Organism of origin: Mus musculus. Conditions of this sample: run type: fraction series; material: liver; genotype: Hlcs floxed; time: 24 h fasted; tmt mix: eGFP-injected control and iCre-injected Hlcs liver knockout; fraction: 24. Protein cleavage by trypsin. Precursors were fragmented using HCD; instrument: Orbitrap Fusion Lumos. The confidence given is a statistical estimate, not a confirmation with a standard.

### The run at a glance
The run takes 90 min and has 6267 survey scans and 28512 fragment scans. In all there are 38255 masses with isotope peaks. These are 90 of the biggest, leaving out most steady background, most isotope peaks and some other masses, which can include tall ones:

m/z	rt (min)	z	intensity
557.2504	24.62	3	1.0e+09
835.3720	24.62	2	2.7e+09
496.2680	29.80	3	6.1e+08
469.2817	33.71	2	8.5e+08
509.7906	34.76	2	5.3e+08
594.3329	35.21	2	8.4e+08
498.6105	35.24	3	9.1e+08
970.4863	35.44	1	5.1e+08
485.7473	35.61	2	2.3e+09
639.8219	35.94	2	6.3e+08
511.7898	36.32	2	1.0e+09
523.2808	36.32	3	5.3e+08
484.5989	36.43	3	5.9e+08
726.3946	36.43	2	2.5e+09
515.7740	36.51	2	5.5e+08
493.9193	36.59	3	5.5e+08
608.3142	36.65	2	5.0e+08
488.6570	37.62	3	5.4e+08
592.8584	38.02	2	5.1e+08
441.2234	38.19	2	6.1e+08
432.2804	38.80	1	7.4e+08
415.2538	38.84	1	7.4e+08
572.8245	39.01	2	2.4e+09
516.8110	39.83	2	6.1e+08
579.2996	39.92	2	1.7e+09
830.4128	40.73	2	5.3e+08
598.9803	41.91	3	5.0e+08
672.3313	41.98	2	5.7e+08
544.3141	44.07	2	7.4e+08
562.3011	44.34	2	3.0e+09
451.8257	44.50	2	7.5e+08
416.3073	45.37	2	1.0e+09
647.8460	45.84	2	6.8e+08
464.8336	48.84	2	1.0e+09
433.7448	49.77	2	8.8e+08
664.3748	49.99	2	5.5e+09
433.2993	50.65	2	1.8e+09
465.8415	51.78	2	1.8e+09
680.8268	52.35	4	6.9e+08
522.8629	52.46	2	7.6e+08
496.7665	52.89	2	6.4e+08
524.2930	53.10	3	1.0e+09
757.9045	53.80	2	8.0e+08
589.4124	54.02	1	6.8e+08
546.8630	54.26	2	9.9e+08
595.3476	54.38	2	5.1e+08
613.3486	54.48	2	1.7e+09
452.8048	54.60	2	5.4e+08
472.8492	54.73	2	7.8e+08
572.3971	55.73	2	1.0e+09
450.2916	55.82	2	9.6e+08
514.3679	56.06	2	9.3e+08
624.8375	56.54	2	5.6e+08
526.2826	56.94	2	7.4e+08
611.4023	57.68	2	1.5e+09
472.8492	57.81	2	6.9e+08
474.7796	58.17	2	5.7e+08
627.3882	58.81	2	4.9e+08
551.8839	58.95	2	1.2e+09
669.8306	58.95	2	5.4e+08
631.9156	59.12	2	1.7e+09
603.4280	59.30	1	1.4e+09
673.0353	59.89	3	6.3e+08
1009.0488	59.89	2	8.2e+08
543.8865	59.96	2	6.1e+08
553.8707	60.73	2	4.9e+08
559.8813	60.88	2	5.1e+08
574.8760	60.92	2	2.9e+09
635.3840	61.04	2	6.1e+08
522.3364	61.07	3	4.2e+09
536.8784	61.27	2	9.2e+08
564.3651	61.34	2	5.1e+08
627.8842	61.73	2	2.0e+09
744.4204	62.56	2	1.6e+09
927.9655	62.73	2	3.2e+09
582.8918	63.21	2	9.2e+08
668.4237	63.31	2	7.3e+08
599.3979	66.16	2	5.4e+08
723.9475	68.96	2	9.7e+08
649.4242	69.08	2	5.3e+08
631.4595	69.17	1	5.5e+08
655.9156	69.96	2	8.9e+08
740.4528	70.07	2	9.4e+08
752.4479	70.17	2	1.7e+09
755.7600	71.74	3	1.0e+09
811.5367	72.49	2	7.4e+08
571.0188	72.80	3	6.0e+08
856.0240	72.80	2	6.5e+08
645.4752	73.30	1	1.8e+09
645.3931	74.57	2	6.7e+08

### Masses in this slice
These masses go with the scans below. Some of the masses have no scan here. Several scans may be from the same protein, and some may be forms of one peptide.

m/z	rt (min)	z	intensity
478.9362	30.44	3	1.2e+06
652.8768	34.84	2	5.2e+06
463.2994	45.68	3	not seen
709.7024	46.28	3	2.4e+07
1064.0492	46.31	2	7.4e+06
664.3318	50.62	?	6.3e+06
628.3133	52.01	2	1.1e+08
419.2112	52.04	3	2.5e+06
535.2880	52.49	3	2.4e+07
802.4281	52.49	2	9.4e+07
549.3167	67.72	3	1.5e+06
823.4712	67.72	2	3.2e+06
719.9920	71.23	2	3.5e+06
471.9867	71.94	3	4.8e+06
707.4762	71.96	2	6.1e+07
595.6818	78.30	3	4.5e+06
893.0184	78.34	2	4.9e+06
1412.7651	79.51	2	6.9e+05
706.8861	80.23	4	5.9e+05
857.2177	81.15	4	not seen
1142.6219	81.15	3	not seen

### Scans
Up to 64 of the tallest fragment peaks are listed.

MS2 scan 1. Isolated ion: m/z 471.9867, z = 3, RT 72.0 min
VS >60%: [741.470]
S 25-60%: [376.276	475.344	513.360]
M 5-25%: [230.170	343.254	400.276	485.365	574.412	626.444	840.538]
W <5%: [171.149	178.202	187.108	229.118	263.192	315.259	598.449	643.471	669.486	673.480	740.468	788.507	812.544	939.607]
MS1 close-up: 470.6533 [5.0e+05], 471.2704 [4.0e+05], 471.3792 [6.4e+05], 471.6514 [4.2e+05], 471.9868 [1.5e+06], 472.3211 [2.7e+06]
Match: (tmt)-LGILDVVVK(tmt)
How sure: very strong
Protein: Peroxisomal bifunctional enzyme (Ehhadh, Q9DBM2)
Peak assignments:
- y1, 376.276
- y2, 475.344
- y3, 574.412
- y4, 673.480
- y5, 788.507
- b1, 343.254
- b2, 400.276
- b3, 513.360
- b4, 626.444
- b5, 741.470
- b6, 840.538
- b7, 939.607
- a1, 315.259
- a3, 485.365
- a4, 598.449
- a6, 812.544
- int(LD), 229.118
- intact tag, 230.170

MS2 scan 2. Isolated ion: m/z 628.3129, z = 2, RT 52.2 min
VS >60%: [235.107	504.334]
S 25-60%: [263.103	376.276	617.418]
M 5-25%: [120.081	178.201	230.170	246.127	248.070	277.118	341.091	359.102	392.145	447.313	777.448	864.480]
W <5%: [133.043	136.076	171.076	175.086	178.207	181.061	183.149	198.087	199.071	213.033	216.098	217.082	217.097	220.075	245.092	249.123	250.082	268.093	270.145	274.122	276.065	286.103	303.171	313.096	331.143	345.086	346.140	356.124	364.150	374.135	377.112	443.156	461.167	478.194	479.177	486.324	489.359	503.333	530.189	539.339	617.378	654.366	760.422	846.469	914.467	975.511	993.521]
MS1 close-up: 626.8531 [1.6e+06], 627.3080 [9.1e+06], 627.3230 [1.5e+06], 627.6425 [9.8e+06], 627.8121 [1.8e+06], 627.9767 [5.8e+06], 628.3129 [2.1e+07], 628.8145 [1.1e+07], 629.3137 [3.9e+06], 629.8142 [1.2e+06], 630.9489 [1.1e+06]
Match: DFESC(cam)LGAK(tmt)
How sure: very strong
Protein: Cytoplasmic aconitate hydratase (Aco1, P28271)
Peak assignments:
- y1, 376.276
- y2, 447.313
- y3, 504.334
- y4, 617.418
- y5, 777.448
- y6, 864.480
- y7, 993.521
- b2, 263.103
- b3, 392.145
- b4, 479.177
- y3-H2O, 486.324
- y5-NH3, 760.422
- y6-H2O, 846.469
- y7-H2O, 975.511
- b2-H2O, 245.092
- b3-H2O, 374.135
- b4-H2O, 461.167
- a2, 235.107
- a3, 364.150
- int(ES-H2O), 199.071
- int(ES), 217.082
- int(SC(cam)-CO), 220.075
- int(C(cam)L-CO), 246.127
- int(SC(cam)), 248.070
- int(FE-CO), 249.123
- int(C(cam)L), 274.122
- int(FE), 277.118
- int(C(cam)LG), 331.143
- int(ESC(cam)-H2O), 359.102
- int(ESC(cam)), 377.112
- imm. F, 120.081
- imm. C(cam), 133.043
- intact tag, 230.170

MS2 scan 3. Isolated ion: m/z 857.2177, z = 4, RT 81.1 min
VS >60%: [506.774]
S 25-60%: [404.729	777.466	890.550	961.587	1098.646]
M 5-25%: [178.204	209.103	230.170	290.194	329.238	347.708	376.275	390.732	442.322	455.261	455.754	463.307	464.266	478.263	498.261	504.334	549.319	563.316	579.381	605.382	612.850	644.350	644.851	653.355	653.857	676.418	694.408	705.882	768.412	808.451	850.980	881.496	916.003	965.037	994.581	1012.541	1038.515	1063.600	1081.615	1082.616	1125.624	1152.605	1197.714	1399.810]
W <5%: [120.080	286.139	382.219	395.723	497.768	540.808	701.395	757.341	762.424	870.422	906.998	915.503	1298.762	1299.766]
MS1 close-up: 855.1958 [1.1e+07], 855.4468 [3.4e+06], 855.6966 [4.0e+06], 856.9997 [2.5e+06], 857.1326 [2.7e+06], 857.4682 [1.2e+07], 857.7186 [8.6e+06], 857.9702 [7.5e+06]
Match: (tmt)-VIHDNFGIVEGLMTTVHAITATQK(tmt)TVDG
How sure: strong
Protein: Glyceraldehyde-3-phosphate dehydrogenase (Gapdh, P16858)
Peak assignments:
- b1, 329.238
- b2, 442.322
- b3, 579.381
- b3^2, 290.194
- b4, 694.408
- b4^2, 347.708
- b5, 808.451
- b5^2, 404.729
- b6^2, 478.263
- b7, 1012.541
- b7^2, 506.774
- b8, 1125.624
- b8^2, 563.316
- b9^2, 612.850
- b11^2, 705.882
- b12^2, 762.424
- b5-H2O^2, 395.723
- b7-H2O^2, 497.768
- b7-NH3^2, 498.261
- int(VEG), 286.139
- imm. F, 120.080
- intact tag, 230.170

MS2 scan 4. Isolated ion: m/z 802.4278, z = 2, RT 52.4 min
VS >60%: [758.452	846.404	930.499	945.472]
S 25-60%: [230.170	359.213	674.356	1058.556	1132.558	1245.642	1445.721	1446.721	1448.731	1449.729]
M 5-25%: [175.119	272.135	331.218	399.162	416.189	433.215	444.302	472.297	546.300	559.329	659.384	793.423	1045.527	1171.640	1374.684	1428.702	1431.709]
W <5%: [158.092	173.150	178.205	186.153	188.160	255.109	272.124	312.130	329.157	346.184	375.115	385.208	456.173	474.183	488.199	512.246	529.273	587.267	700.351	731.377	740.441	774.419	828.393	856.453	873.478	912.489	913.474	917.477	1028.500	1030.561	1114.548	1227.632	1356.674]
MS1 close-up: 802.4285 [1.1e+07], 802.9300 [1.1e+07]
Match: (tmt)-EISDGDVIISGNR
How sure: very strong
Protein: Epidermal growth factor receptor (Egfr, Q01279)
Peak assignments:
- y1, 175.119
- y3, 346.184
- y4, 433.215
- y5, 546.300
- y6, 659.384
- y7, 758.452
- y8, 873.478
- y9, 930.499
- y10, 1045.527
- y11, 1132.558
- y12, 1245.642
- b1, 359.213
- b2, 472.297
- b3, 559.329
- b4, 674.356
- b5, 731.377
- b6, 846.404
- b7, 945.472
- b8, 1058.556
- b9, 1171.640
- y1-NH3, 158.092
- y2-NH3, 272.135
- y3-NH3, 329.157
- y4-NH3, 416.189
- y5-NH3, 529.273
- y7-H2O, 740.441
- y8-NH3, 856.453
- y9-H2O, 912.489
- y9-NH3, 913.474
- y10-NH3, 1028.500
- y11-H2O, 1114.548
- y12-H2O, 1227.632
- b6-H2O, 828.393
- a1, 331.218
- a2, 444.302
- a7, 917.477
- a8, 1030.561
- precursor-H2O^2, 793.423
- int(GDV), 272.124
- int(SDGD), 375.115
- int(GDVI), 385.208
- intact tag, 230.170

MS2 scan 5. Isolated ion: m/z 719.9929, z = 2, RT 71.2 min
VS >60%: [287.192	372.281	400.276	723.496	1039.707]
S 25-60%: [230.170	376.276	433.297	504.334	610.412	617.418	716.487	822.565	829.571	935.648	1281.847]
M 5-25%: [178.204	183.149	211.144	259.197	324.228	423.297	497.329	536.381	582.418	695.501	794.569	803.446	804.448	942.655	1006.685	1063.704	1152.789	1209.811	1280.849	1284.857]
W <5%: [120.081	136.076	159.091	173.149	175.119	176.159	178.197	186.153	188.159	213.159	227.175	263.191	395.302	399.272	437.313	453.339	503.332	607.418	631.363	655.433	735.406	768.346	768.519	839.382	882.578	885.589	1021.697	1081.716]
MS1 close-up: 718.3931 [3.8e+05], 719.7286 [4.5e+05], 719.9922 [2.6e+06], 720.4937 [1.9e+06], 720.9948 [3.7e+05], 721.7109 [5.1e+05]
Match: (tmt)-GLPLIVLAGK(tmt)
How sure: very strong
Protein: Cytoplasmic aconitate hydratase (Aco1, P28271)
Peak assignments:
- y1, 376.276
- y2, 433.297
- y3, 504.334
- y4, 617.418
- y5, 716.487
- y6, 829.571
- y7, 942.655
- y8, 1039.707
- y9, 1152.789
- b1, 287.192
- b2, 400.276
- b3, 497.329
- b4, 610.412
- b5, 723.496
- b6, 822.565
- b7, 935.648
- b8, 1006.685
- b9, 1063.704
- a1, 259.197
- a2, 372.281
- a4, 582.418
- a5, 695.501
- a6, 794.569
- int(LP-CO), 183.149
- int(LP), 211.144
- int(IV), 213.159
- int(LI), 227.175
- int(LPL), 324.228
- int(PLIV), 423.297
- int(LPLI), 437.313
- int(PLIVL), 536.381
- int(PLIVLA), 607.418
- intact tag, 230.170

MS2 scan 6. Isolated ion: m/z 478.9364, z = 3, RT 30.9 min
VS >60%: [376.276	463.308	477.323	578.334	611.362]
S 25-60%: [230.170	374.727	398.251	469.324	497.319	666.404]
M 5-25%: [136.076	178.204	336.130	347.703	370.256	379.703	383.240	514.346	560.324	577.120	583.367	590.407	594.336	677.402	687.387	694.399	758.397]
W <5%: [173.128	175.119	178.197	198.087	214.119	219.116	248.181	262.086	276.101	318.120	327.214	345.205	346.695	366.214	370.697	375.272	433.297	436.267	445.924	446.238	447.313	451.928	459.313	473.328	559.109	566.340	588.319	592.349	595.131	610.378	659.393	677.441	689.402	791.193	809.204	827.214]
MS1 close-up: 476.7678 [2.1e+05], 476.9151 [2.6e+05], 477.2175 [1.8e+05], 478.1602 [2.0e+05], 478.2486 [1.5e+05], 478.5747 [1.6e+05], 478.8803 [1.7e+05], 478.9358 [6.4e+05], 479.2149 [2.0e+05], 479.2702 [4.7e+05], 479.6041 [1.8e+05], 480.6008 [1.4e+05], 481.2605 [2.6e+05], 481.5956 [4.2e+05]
Match: RGLAVNM(ox)VDSK(tmt)
How sure: very strong
Protein: ATP-dependent RNA helicase DDX19A (Ddx19a, Q61655)
Peak assignments:
- y1, 376.276
- y2, 463.308
- y3, 578.334
- y4, 677.402
- b3, 327.214
- b4, 398.251
- b5, 497.319
- b6, 611.362
- b7, 758.397
- b7^2, 379.703
- y3-H2O, 560.324
- y4-H2O, 659.393
- b6-NH3, 594.336
- b7-CH4SO, 694.399
- b7-H2O^2, 370.697
- a4, 370.256
- a5, 469.324
- a6, 583.367
- int(VN), 214.119
- int(NM(ox)), 262.086
- intact tag, 230.170

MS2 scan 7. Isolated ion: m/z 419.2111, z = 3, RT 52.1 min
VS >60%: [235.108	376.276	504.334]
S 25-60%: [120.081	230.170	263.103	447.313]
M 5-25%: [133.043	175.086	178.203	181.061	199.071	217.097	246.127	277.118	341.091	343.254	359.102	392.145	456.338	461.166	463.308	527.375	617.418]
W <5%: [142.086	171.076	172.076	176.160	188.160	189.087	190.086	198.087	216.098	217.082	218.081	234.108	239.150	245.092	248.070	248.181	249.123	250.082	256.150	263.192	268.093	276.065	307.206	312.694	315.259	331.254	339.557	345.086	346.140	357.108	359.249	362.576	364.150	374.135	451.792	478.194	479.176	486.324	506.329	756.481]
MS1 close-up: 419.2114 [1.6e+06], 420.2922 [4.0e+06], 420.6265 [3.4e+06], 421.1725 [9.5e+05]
Same neutral mass as scan 2, at another charge and at about the same time. Shared peaks include scan 2's b2, b3, b4, y1, y2, y3 and y4.
Match: DFESC(cam)LGAK(tmt)
How sure: very strong
Protein: Cytoplasmic aconitate hydratase (Aco1, P28271)
Peak assignments:
- y1, 376.276
- y2, 447.313
- y3, 504.334
- y4, 617.418
- b2, 263.103
- b3, 392.145
- b4, 479.176
- y1-NH3, 359.249
- y3-H2O, 486.324
- b2-H2O, 245.092
- b3-H2O, 374.135
- b4-H2O, 461.166
- a2, 235.108
- a3, 364.150
- int(ES-CO), 189.087
- int(ES-H2O), 199.071
- int(ES), 217.082
- int(SC(cam)), 248.070
- int(FE-CO), 249.123
- int(FE), 277.118
- imm. F, 120.081
- imm. C(cam), 133.043
- intact tag, 230.170

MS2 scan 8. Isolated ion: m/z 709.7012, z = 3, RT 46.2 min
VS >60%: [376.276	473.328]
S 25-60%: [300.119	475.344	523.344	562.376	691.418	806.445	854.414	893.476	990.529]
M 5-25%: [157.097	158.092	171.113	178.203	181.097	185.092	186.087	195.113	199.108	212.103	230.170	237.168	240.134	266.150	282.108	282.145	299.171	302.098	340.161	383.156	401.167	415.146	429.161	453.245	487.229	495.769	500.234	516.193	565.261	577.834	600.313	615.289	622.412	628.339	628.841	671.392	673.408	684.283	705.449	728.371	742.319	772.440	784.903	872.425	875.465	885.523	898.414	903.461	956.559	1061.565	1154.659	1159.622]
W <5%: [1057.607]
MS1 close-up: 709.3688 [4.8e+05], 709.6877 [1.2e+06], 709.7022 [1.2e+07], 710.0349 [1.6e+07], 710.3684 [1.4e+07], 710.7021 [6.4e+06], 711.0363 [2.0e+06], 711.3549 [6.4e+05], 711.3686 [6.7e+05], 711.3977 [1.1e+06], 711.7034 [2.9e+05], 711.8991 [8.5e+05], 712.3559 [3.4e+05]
Match: IPNQFQGSPPAPSDESVK(tmt)
How sure: very strong
Protein: Heme-binding protein 1 (Hebp1, Q9R257)
Peak assignments:
- y1, 376.276
- y2, 475.344
- y3, 562.376
- y4, 691.418
- y5, 806.445
- y6, 893.476
- y7, 990.529
- y7^2, 495.769
- y8, 1061.565
- y10^2, 628.339
- b4, 453.245
- b5, 600.313
- b6, 728.371
- b8, 872.425
- y4-H2O, 673.408
- y6-H2O, 875.465
- b8-H2O, 854.414
- int(PPA), 266.150
- int(PSD-H2O), 282.108
- int(SPP), 282.145
- int(PSD), 300.119
- int(PNQ), 340.161
- int(PSDE), 429.161
- int(PNQF), 487.229
- int(PSDES), 516.193
- int(PPAPSD), 565.261
- int(PNQFQ), 615.289
- intact tag, 230.170
- y10^2 iso1, 628.841

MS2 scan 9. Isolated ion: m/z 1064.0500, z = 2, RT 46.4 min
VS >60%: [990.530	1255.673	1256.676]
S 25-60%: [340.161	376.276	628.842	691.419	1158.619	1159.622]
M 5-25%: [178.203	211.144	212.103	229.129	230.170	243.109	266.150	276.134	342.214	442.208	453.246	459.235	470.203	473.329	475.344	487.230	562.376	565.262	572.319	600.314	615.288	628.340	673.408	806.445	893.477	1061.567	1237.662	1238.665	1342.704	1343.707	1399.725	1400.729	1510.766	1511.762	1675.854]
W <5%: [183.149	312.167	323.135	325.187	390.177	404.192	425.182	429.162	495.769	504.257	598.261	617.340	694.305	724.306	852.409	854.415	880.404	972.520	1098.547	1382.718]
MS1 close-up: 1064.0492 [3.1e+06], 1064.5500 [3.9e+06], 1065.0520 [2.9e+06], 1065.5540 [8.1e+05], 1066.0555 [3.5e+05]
Same neutral mass as scan 8, at another charge and at about the same time. Shared peaks include scan 8's y2, y3, y4, y5, y6, y7, y8 and y10^2.
Match: IPNQFQGSPPAPSDESVK(tmt)
How sure: very strong
Protein: Heme-binding protein 1 (Hebp1, Q9R257)
Peak assignments:
- y1, 376.276
- y2, 475.344
- y3, 562.376
- y4, 691.419
- y5, 806.445
- y6, 893.477
- y7, 990.530
- y8, 1061.567
- y9, 1158.619
- y10, 1255.673
- y10^2, 628.340
- y11, 1342.704
- y12, 1399.725
- b2, 211.144
- b3, 325.187
- b4, 453.246
- b5, 600.314
- y4-H2O, 673.408
- y7-H2O, 972.520
- y10-H2O, 1237.662
- y13-NH3, 1510.766
- b8-H2O, 854.415
- a2, 183.149
- a5, 572.319
- int(PN), 212.103
- int(NQ), 243.109
- int(PPA), 266.150
- int(QF), 276.134
- int(PNQ), 340.161
- int(NQF), 390.177
- int(QFQ), 404.192
- int(PSDE), 429.162
- int(PNQF), 487.230
- int(PPAPSD), 565.262
- int(PNQFQ), 615.288
- intact tag, 230.170
- y10^2 iso1, 628.842
- y9 iso1, 1159.622
- y10-H2O iso1, 1238.665
- y10 iso1, 1256.676
- y11 iso1, 1343.707
- y12 iso1, 1400.729
- y13-NH3 iso1, 1511.762

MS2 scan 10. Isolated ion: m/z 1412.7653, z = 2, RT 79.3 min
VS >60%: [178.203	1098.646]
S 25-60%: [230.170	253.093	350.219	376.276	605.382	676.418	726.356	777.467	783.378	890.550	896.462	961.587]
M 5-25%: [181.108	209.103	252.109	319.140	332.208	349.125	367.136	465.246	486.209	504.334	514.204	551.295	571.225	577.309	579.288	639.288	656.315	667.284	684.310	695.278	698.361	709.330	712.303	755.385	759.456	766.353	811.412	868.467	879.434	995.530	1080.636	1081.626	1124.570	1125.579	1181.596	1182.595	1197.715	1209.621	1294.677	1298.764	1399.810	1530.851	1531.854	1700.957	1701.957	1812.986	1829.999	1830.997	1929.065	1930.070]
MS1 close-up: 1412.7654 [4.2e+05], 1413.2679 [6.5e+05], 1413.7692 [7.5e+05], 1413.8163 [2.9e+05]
Match: VIHDNFGIVEGLMTTVHAITATQK(tmt)
How sure: very strong
Protein: Glyceraldehyde-3-phosphate dehydrogenase (Gapdh, P16858)
Peak assignments:
- y1, 376.276
- y2, 504.334
- y3, 605.382
- y4, 676.418
- y5, 777.467
- y6, 890.550
- y7, 961.587
- y8, 1098.646
- y9, 1197.715
- y10, 1298.764
- y11, 1399.810
- y12, 1530.851
- y14, 1700.957
- y15, 1829.999
- y16, 1929.065
- b3, 350.219
- b4, 465.246
- b5, 579.288
- b6, 726.356
- b7, 783.378
- b8, 896.462
- b9, 995.530
- b10, 1124.570
- b11, 1181.596
- b12, 1294.677
- y5-H2O, 759.456
- y8-H2O, 1080.636
- y8-NH3, 1081.626
- y15-NH3, 1812.986
- b3-H2O, 332.208
- b6-NH3, 709.330
- b7-NH3, 766.353
- b8-NH3, 879.434
- a5, 551.295
- a6, 698.361
- a7, 755.385
- a8, 868.467
- int(HA-CO), 181.108
- int(HA), 209.103
- int(HD), 253.093
- int(NFG), 319.140
- int(HDN), 367.136
- int(HDNF), 514.204
- intact tag, 230.170
- b10 iso1, 1125.579
- b11 iso1, 1182.595
- y12 iso1, 1531.854
- y14 iso1, 1701.957
- y15 iso1, 1830.997
- y16 iso1, 1930.070

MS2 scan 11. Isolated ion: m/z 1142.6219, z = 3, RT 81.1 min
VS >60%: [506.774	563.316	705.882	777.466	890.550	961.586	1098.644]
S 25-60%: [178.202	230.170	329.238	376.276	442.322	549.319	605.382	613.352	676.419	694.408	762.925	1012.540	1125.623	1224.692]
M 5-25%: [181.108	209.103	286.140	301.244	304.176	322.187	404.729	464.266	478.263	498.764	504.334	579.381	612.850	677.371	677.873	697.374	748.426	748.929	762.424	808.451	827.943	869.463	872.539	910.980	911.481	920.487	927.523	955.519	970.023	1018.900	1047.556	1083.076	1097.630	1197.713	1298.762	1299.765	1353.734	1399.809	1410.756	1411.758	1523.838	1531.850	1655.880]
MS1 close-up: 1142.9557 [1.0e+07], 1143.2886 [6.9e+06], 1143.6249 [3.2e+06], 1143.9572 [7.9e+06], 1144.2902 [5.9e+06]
Same neutral mass as scan 3, in a different charge state and at about the same time. The peaks in common include that scan's b6^2, b7, b7^2, b8, b8^2, b9^2, b11^2 and b12^2.
Match: (tmt)-VIHDNFGIVEGLMTTVHAITATQK(tmt)TVDG
How sure: very strong
Protein: Glyceraldehyde-3-phosphate dehydrogenase (Gapdh, P16858)
Peak assignments:
- b1, 329.238
- b2, 442.322
- b3, 579.381
- b4, 694.408
- b5, 808.451
- b5^2, 404.729
- b6, 955.519
- b6^2, 478.263
- b7, 1012.540
- b7^2, 506.774
- b8, 1125.623
- b8^2, 563.316
- b9, 1224.692
- b9^2, 612.850
- b10, 1353.734
- b10^2, 677.371
- b11, 1410.756
- b11^2, 705.882
- b12, 1523.838
- b12^2, 762.424
- b13^2, 827.943
- b11-NH3^2, 697.374
- b14-H2O^2, 869.463
- a1, 301.244
- a6, 927.523
- a8, 1097.630
- int(HA-CO), 181.108
- int(HA), 209.103
- int(VEG), 286.140
- int(HAI), 322.187
- intact tag, 230.170
- b9^2 iso1, 613.352
- b10^2 iso1, 677.873
- b12^2 iso1, 762.925
- b11 iso1, 1411.758

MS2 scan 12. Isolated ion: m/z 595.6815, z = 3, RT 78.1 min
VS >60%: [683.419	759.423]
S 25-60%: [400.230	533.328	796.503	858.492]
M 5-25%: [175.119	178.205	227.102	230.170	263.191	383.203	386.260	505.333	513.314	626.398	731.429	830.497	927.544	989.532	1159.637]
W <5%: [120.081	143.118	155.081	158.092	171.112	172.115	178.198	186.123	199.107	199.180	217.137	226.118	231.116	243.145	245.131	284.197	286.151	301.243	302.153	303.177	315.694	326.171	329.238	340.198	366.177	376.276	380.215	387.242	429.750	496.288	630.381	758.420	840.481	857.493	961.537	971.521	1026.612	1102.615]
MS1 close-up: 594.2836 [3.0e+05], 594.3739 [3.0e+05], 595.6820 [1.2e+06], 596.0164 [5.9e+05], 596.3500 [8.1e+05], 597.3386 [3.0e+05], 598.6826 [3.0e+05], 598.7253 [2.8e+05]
Match: (tmt)-VGFPEVMLGILPGAR
How sure: very strong
Protein: Peroxisomal bifunctional enzyme (Ehhadh, Q9DBM2)
Peak assignments:
- y1, 175.119
- y3, 303.177
- y4, 400.230
- y5, 513.314
- y6, 626.398
- y7, 683.419
- y8, 796.503
- y9, 927.544
- y10, 1026.612
- b1, 329.238
- b2, 386.260
- b3, 533.328
- b4, 630.381
- b5, 759.423
- b6, 858.492
- b7, 989.532
- b8, 1102.615
- b9, 1159.637
- y1-NH3, 158.092
- y3-NH3, 286.151
- y4-NH3, 383.203
- y5-NH3, 496.288
- b6-H2O, 840.481
- b7-H2O, 971.521
- a1, 301.243
- a3, 505.333
- a5, 731.429
- a6, 830.497
- a7, 961.537
- int(LG-CO), 143.118
- int(PG), 155.081
- int(LG), 171.112
- int(PE-CO), 199.107
- int(ML-CO), 217.137
- int(PGA), 226.118
- int(PE), 227.102
- int(VM), 231.116
- int(ML), 245.131
- int(LGI), 284.197
- int(MLG), 302.153
- int(PEV), 326.171
- imm. F, 120.081
- intact tag, 230.170

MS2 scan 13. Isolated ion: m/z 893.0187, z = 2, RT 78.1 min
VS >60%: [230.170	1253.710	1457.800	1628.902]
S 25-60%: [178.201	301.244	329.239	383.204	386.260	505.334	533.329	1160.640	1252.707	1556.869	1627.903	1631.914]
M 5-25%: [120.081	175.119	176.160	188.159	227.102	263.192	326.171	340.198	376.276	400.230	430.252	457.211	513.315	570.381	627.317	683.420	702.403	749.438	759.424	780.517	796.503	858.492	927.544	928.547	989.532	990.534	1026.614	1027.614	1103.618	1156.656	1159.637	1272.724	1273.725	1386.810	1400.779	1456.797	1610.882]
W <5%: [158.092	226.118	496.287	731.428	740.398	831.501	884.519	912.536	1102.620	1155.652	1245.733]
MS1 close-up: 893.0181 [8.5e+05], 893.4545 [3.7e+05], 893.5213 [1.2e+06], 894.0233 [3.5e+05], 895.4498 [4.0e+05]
The same neutral mass as scan 12, in a different charge state and at about the same time. Recurring here: that scan's b9, y1, y4, y5, y7, y8, y9 and y10.
Match: (tmt)-VGFPEVMLGILPGAR
How sure: very strong
Protein: Peroxisomal bifunctional enzyme (Ehhadh, Q9DBM2)
Peak assignments:
- y1, 175.119
- y4, 400.230
- y5, 513.315
- y7, 683.420
- y8, 796.503
- y9, 927.544
- y10, 1026.614
- y11, 1155.652
- y12, 1252.707
- y14, 1456.797
- b1, 329.239
- b2, 386.260
- b3, 533.329
- b5, 759.424
- b6, 858.492
- b7, 989.532
- b8, 1102.620
- b9, 1159.637
- b10, 1272.724
- y1-NH3, 158.092
- y4-NH3, 383.204
- y5-NH3, 496.287
- a1, 301.244
- a3, 505.334
- a5, 731.428
- int(PGA), 226.118
- int(PEV), 326.171
- int(PEVM), 457.211
- int(PEVMLG), 627.317
- imm. F, 120.081
- intact tag, 230.170
- y9 iso1, 928.547
- b7 iso1, 990.534

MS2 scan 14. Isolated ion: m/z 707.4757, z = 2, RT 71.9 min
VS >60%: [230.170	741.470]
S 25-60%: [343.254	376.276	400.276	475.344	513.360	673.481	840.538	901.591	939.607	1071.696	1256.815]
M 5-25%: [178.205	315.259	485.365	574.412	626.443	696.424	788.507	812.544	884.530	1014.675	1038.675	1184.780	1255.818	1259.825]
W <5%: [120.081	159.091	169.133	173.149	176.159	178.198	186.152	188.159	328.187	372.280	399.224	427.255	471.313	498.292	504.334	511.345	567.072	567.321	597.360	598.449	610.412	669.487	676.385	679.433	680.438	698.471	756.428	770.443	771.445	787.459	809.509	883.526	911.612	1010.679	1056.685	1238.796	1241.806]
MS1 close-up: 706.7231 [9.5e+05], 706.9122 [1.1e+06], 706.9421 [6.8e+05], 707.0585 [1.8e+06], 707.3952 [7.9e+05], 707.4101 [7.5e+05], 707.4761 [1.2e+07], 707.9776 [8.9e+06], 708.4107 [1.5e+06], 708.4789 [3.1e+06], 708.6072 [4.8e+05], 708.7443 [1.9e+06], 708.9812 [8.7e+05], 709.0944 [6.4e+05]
Same neutral mass as scan 1, at another charge and at about the same time. Recurring here: scan 1's b5, b6, b7, y1, y2, y3, y4 and y5.
Match: (tmt)-LGILDVVVK(tmt)
How sure: very strong
Protein: Peroxisomal bifunctional enzyme (Ehhadh, Q9DBM2)
Peak assignments:
- y1, 376.276
- y2, 475.344
- y3, 574.412
- y4, 673.481
- y5, 788.507
- y6, 901.591
- y7, 1014.675
- y8, 1071.696
- b1, 343.254
- b2, 400.276
- b3, 513.360
- b4, 626.443
- b5, 741.470
- b6, 840.538
- b7, 939.607
- b8, 1038.675
- a1, 315.259
- a2, 372.280
- a3, 485.365
- a4, 598.449
- a6, 812.544
- a7, 911.612
- a8, 1010.679
- precursor-H2O^2, 698.471
- int(LDV), 328.187
- int(GILD), 399.224
- int(LDVV), 427.255
- intact tag, 230.170

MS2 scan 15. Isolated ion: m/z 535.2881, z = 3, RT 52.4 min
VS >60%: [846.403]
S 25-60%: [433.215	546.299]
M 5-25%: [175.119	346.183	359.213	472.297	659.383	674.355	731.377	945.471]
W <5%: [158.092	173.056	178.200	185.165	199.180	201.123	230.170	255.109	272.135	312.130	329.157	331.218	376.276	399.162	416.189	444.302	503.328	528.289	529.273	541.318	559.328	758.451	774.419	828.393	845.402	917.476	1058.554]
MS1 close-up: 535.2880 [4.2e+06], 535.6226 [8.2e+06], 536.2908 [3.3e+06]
Same neutral mass as scan 4, in a different charge state and at about the same time. The peaks in common include scan 4's b7, b8, y1, y3, y4, y5, y6 and y7.
Match: (tmt)-EISDGDVIISGNR
How sure: very strong
Protein: Epidermal growth factor receptor (Egfr, Q01279)
Peak assignments:
- y1, 175.119
- y3, 346.183
- y4, 433.215
- y5, 546.299
- y6, 659.383
- y7, 758.451
- b1, 359.213
- b2, 472.297
- b3, 559.328
- b4, 674.355
- b5, 731.377
- b6, 846.403
- b7, 945.471
- b8, 1058.554
- y1-NH3, 158.092
- y2-NH3, 272.135
- y3-NH3, 329.157
- y4-NH3, 416.189
- y5-H2O, 528.289
- y5-NH3, 529.273
- b3-H2O, 541.318
- b6-H2O, 828.393
- a1, 331.218
- a2, 444.302
- a7, 917.476
- int(DG), 173.056
- int(IS), 201.123
- intact tag, 230.170

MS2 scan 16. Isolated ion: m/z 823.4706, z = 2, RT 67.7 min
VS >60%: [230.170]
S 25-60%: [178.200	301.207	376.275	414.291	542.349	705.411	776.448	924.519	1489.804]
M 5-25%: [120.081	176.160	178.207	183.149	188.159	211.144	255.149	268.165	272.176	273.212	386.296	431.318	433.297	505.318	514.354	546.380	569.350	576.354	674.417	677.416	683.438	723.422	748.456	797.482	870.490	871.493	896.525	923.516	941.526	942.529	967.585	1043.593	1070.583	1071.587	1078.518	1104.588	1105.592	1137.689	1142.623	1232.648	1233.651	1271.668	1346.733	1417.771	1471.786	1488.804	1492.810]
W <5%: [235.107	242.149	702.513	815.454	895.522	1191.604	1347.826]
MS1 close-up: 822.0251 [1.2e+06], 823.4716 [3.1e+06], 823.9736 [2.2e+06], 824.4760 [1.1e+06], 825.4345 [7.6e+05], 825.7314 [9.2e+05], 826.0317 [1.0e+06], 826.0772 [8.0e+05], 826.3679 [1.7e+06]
Match: (tmt)-ALQYAFFAEK(tmt)
How sure: very strong
Protein: Peroxisomal bifunctional enzyme (Ehhadh, Q9DBM2)
Peak assignments:
- y1, 376.275
- y2, 505.318
- y3, 576.354
- y4, 723.422
- y5, 870.490
- y6, 941.526
- y7, 1104.588
- y8, 1232.648
- b1, 301.207
- b2, 414.291
- b3, 542.349
- b4, 705.411
- b5, 776.448
- b6, 923.516
- b7, 1070.583
- a1, 273.212
- a2, 386.296
- a3, 514.354
- a4, 677.416
- a5, 748.456
- a6, 895.522
- int(YA), 235.107
- int(LQ), 242.149
- imm. F, 120.081
- intact tag, 230.170
- y5 iso1, 871.493

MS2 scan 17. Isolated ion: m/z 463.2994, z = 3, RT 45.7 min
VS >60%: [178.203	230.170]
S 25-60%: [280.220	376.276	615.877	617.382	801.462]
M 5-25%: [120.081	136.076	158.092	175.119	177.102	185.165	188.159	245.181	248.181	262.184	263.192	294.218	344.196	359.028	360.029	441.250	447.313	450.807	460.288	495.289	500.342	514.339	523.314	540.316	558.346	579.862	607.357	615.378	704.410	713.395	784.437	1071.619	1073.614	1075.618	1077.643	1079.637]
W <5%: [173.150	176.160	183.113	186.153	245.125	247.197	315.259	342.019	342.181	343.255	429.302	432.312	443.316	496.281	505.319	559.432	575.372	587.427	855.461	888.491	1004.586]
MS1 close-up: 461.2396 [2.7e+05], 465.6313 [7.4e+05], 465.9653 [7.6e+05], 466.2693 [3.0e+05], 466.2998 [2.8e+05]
Match: (tmt)-K(tmt)PPFVVSR
How sure: very strong
Protein: 5-taurinomethyluridine-[tRNA] synthase subunit MTO1, mitochondrial (Mto1, Q923Z3)
Peak assignments:
- y1, 175.119
- y4, 460.288
- y5, 607.357
- y6, 704.410
- y7, 801.462
- b1, 587.427
- b1^2, 294.218
- b5^2, 514.339
- y1-NH3, 158.092
- y2-NH3, 245.125
- y3-NH3, 344.196
- y7-NH3, 784.437
- a1, 559.432
- imm. F, 120.081
- intact tag, 230.170

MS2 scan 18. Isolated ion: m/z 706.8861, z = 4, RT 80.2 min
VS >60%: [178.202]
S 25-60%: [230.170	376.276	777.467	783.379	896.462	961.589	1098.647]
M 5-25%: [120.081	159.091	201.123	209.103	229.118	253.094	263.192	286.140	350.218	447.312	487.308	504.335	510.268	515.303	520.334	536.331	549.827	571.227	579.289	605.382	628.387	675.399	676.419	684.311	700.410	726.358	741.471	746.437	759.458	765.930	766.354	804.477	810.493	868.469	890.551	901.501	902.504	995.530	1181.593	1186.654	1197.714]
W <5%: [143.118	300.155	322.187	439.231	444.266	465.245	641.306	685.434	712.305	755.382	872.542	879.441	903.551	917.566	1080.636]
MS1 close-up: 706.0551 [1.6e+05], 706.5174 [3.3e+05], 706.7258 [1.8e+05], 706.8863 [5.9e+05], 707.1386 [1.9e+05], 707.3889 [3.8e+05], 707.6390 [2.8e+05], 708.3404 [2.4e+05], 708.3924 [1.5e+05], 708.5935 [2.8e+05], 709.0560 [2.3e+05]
The same neutral mass as scan 10, in a different charge state. Shared peaks include scan 10's y2, y3, y4, y5, y6, y7, y8 and y9.
Match: VIHDNFGIVEGLMTTVHAITATQK(tmt)
How sure: very strong
Protein: Glyceraldehyde-3-phosphate dehydrogenase (Gapdh, P16858)
Peak assignments:
- y1, 376.276
- y2, 504.335
- y3, 605.382
- y4, 676.419
- y5, 777.467
- y6, 890.551
- y7, 961.589
- y8, 1098.647
- y8^2, 549.827
- y9, 1197.714
- y11^2, 700.410
- y12^2, 765.930
- b3, 350.218
- b4, 465.245
- b5, 579.289
- b6, 726.358
- b7, 783.379
- b8, 896.462
- b9, 995.530
- b11, 1181.593
- y2-NH3, 487.308
- y5-H2O, 759.458
- y6-H2O, 872.542
- y8-H2O, 1080.636
- b7-NH3, 766.354
- b8-NH3, 879.441
- a7, 755.382
- a8, 868.469
- int(TV), 201.123
- int(HA), 209.103
- int(VE), 229.118
- int(HD), 253.094
- int(VEG), 286.140
- int(EGL), 300.155
- int(HAI), 322.187
- int(TTVH), 439.231
- imm. F, 120.081
- intact tag, 230.170

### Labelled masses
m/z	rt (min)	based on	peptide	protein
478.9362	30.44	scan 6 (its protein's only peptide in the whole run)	RGLAVNM(ox)VDSK(tmt)	Ddx19a (rests on one peptide)
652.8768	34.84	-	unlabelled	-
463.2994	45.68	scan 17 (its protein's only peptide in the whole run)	(tmt)-K(tmt)PPFVVSR	Mto1 (rests on one peptide)
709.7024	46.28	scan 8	IPNQFQGSPPAPSDESVK(tmt)	Hebp1
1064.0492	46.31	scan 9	IPNQFQGSPPAPSDESVK(tmt)	Hebp1
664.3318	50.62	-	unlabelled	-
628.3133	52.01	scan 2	DFESC(cam)LGAK(tmt)	Aco1
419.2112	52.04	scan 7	DFESC(cam)LGAK(tmt)	Aco1
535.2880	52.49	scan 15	(tmt)-EISDGDVIISGNR	Egfr
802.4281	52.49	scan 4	(tmt)-EISDGDVIISGNR	Egfr
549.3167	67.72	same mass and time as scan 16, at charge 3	(tmt)-ALQYAFFAEK(tmt)	Ehhadh
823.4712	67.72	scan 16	(tmt)-ALQYAFFAEK(tmt)	Ehhadh
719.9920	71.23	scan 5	(tmt)-GLPLIVLAGK(tmt)	Aco1
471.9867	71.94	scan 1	(tmt)-LGILDVVVK(tmt)	Ehhadh
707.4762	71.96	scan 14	(tmt)-LGILDVVVK(tmt)	Ehhadh
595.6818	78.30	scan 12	(tmt)-VGFPEVMLGILPGAR	Ehhadh
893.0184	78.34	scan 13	(tmt)-VGFPEVMLGILPGAR	Ehhadh
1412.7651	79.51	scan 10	VIHDNFGIVEGLMTTVHAITATQK(tmt)	Gapdh
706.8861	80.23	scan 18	VIHDNFGIVEGLMTTVHAITATQK(tmt)	Gapdh
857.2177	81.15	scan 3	(tmt)-VIHDNFGIVEGLMTTVHAITATQK(tmt)TVDG	Gapdh
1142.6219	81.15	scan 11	(tmt)-VIHDNFGIVEGLMTTVHAITATQK(tmt)TVDG	Gapdh

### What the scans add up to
- Scans 1, 12, 13, 14 and 16: 3 peptides of Peroxisomal bifunctional enzyme (Ehhadh, Q9DBM2). These scans cover residues 118-132, 164-172 and 265-274 of its 718 residues.
- Scans 2, 5 and 7: 2 peptides of Cytoplasmic aconitate hydratase (Aco1, P28271). These scans cover residues 388-396 and 763-772 of its 889 residues.
- Scans 3, 10, 11 and 18: 2 peptides of Glyceraldehyde-3-phosphate dehydrogenase (Gapdh, P16858). These scans cover residues 161-188 of its 333 residues.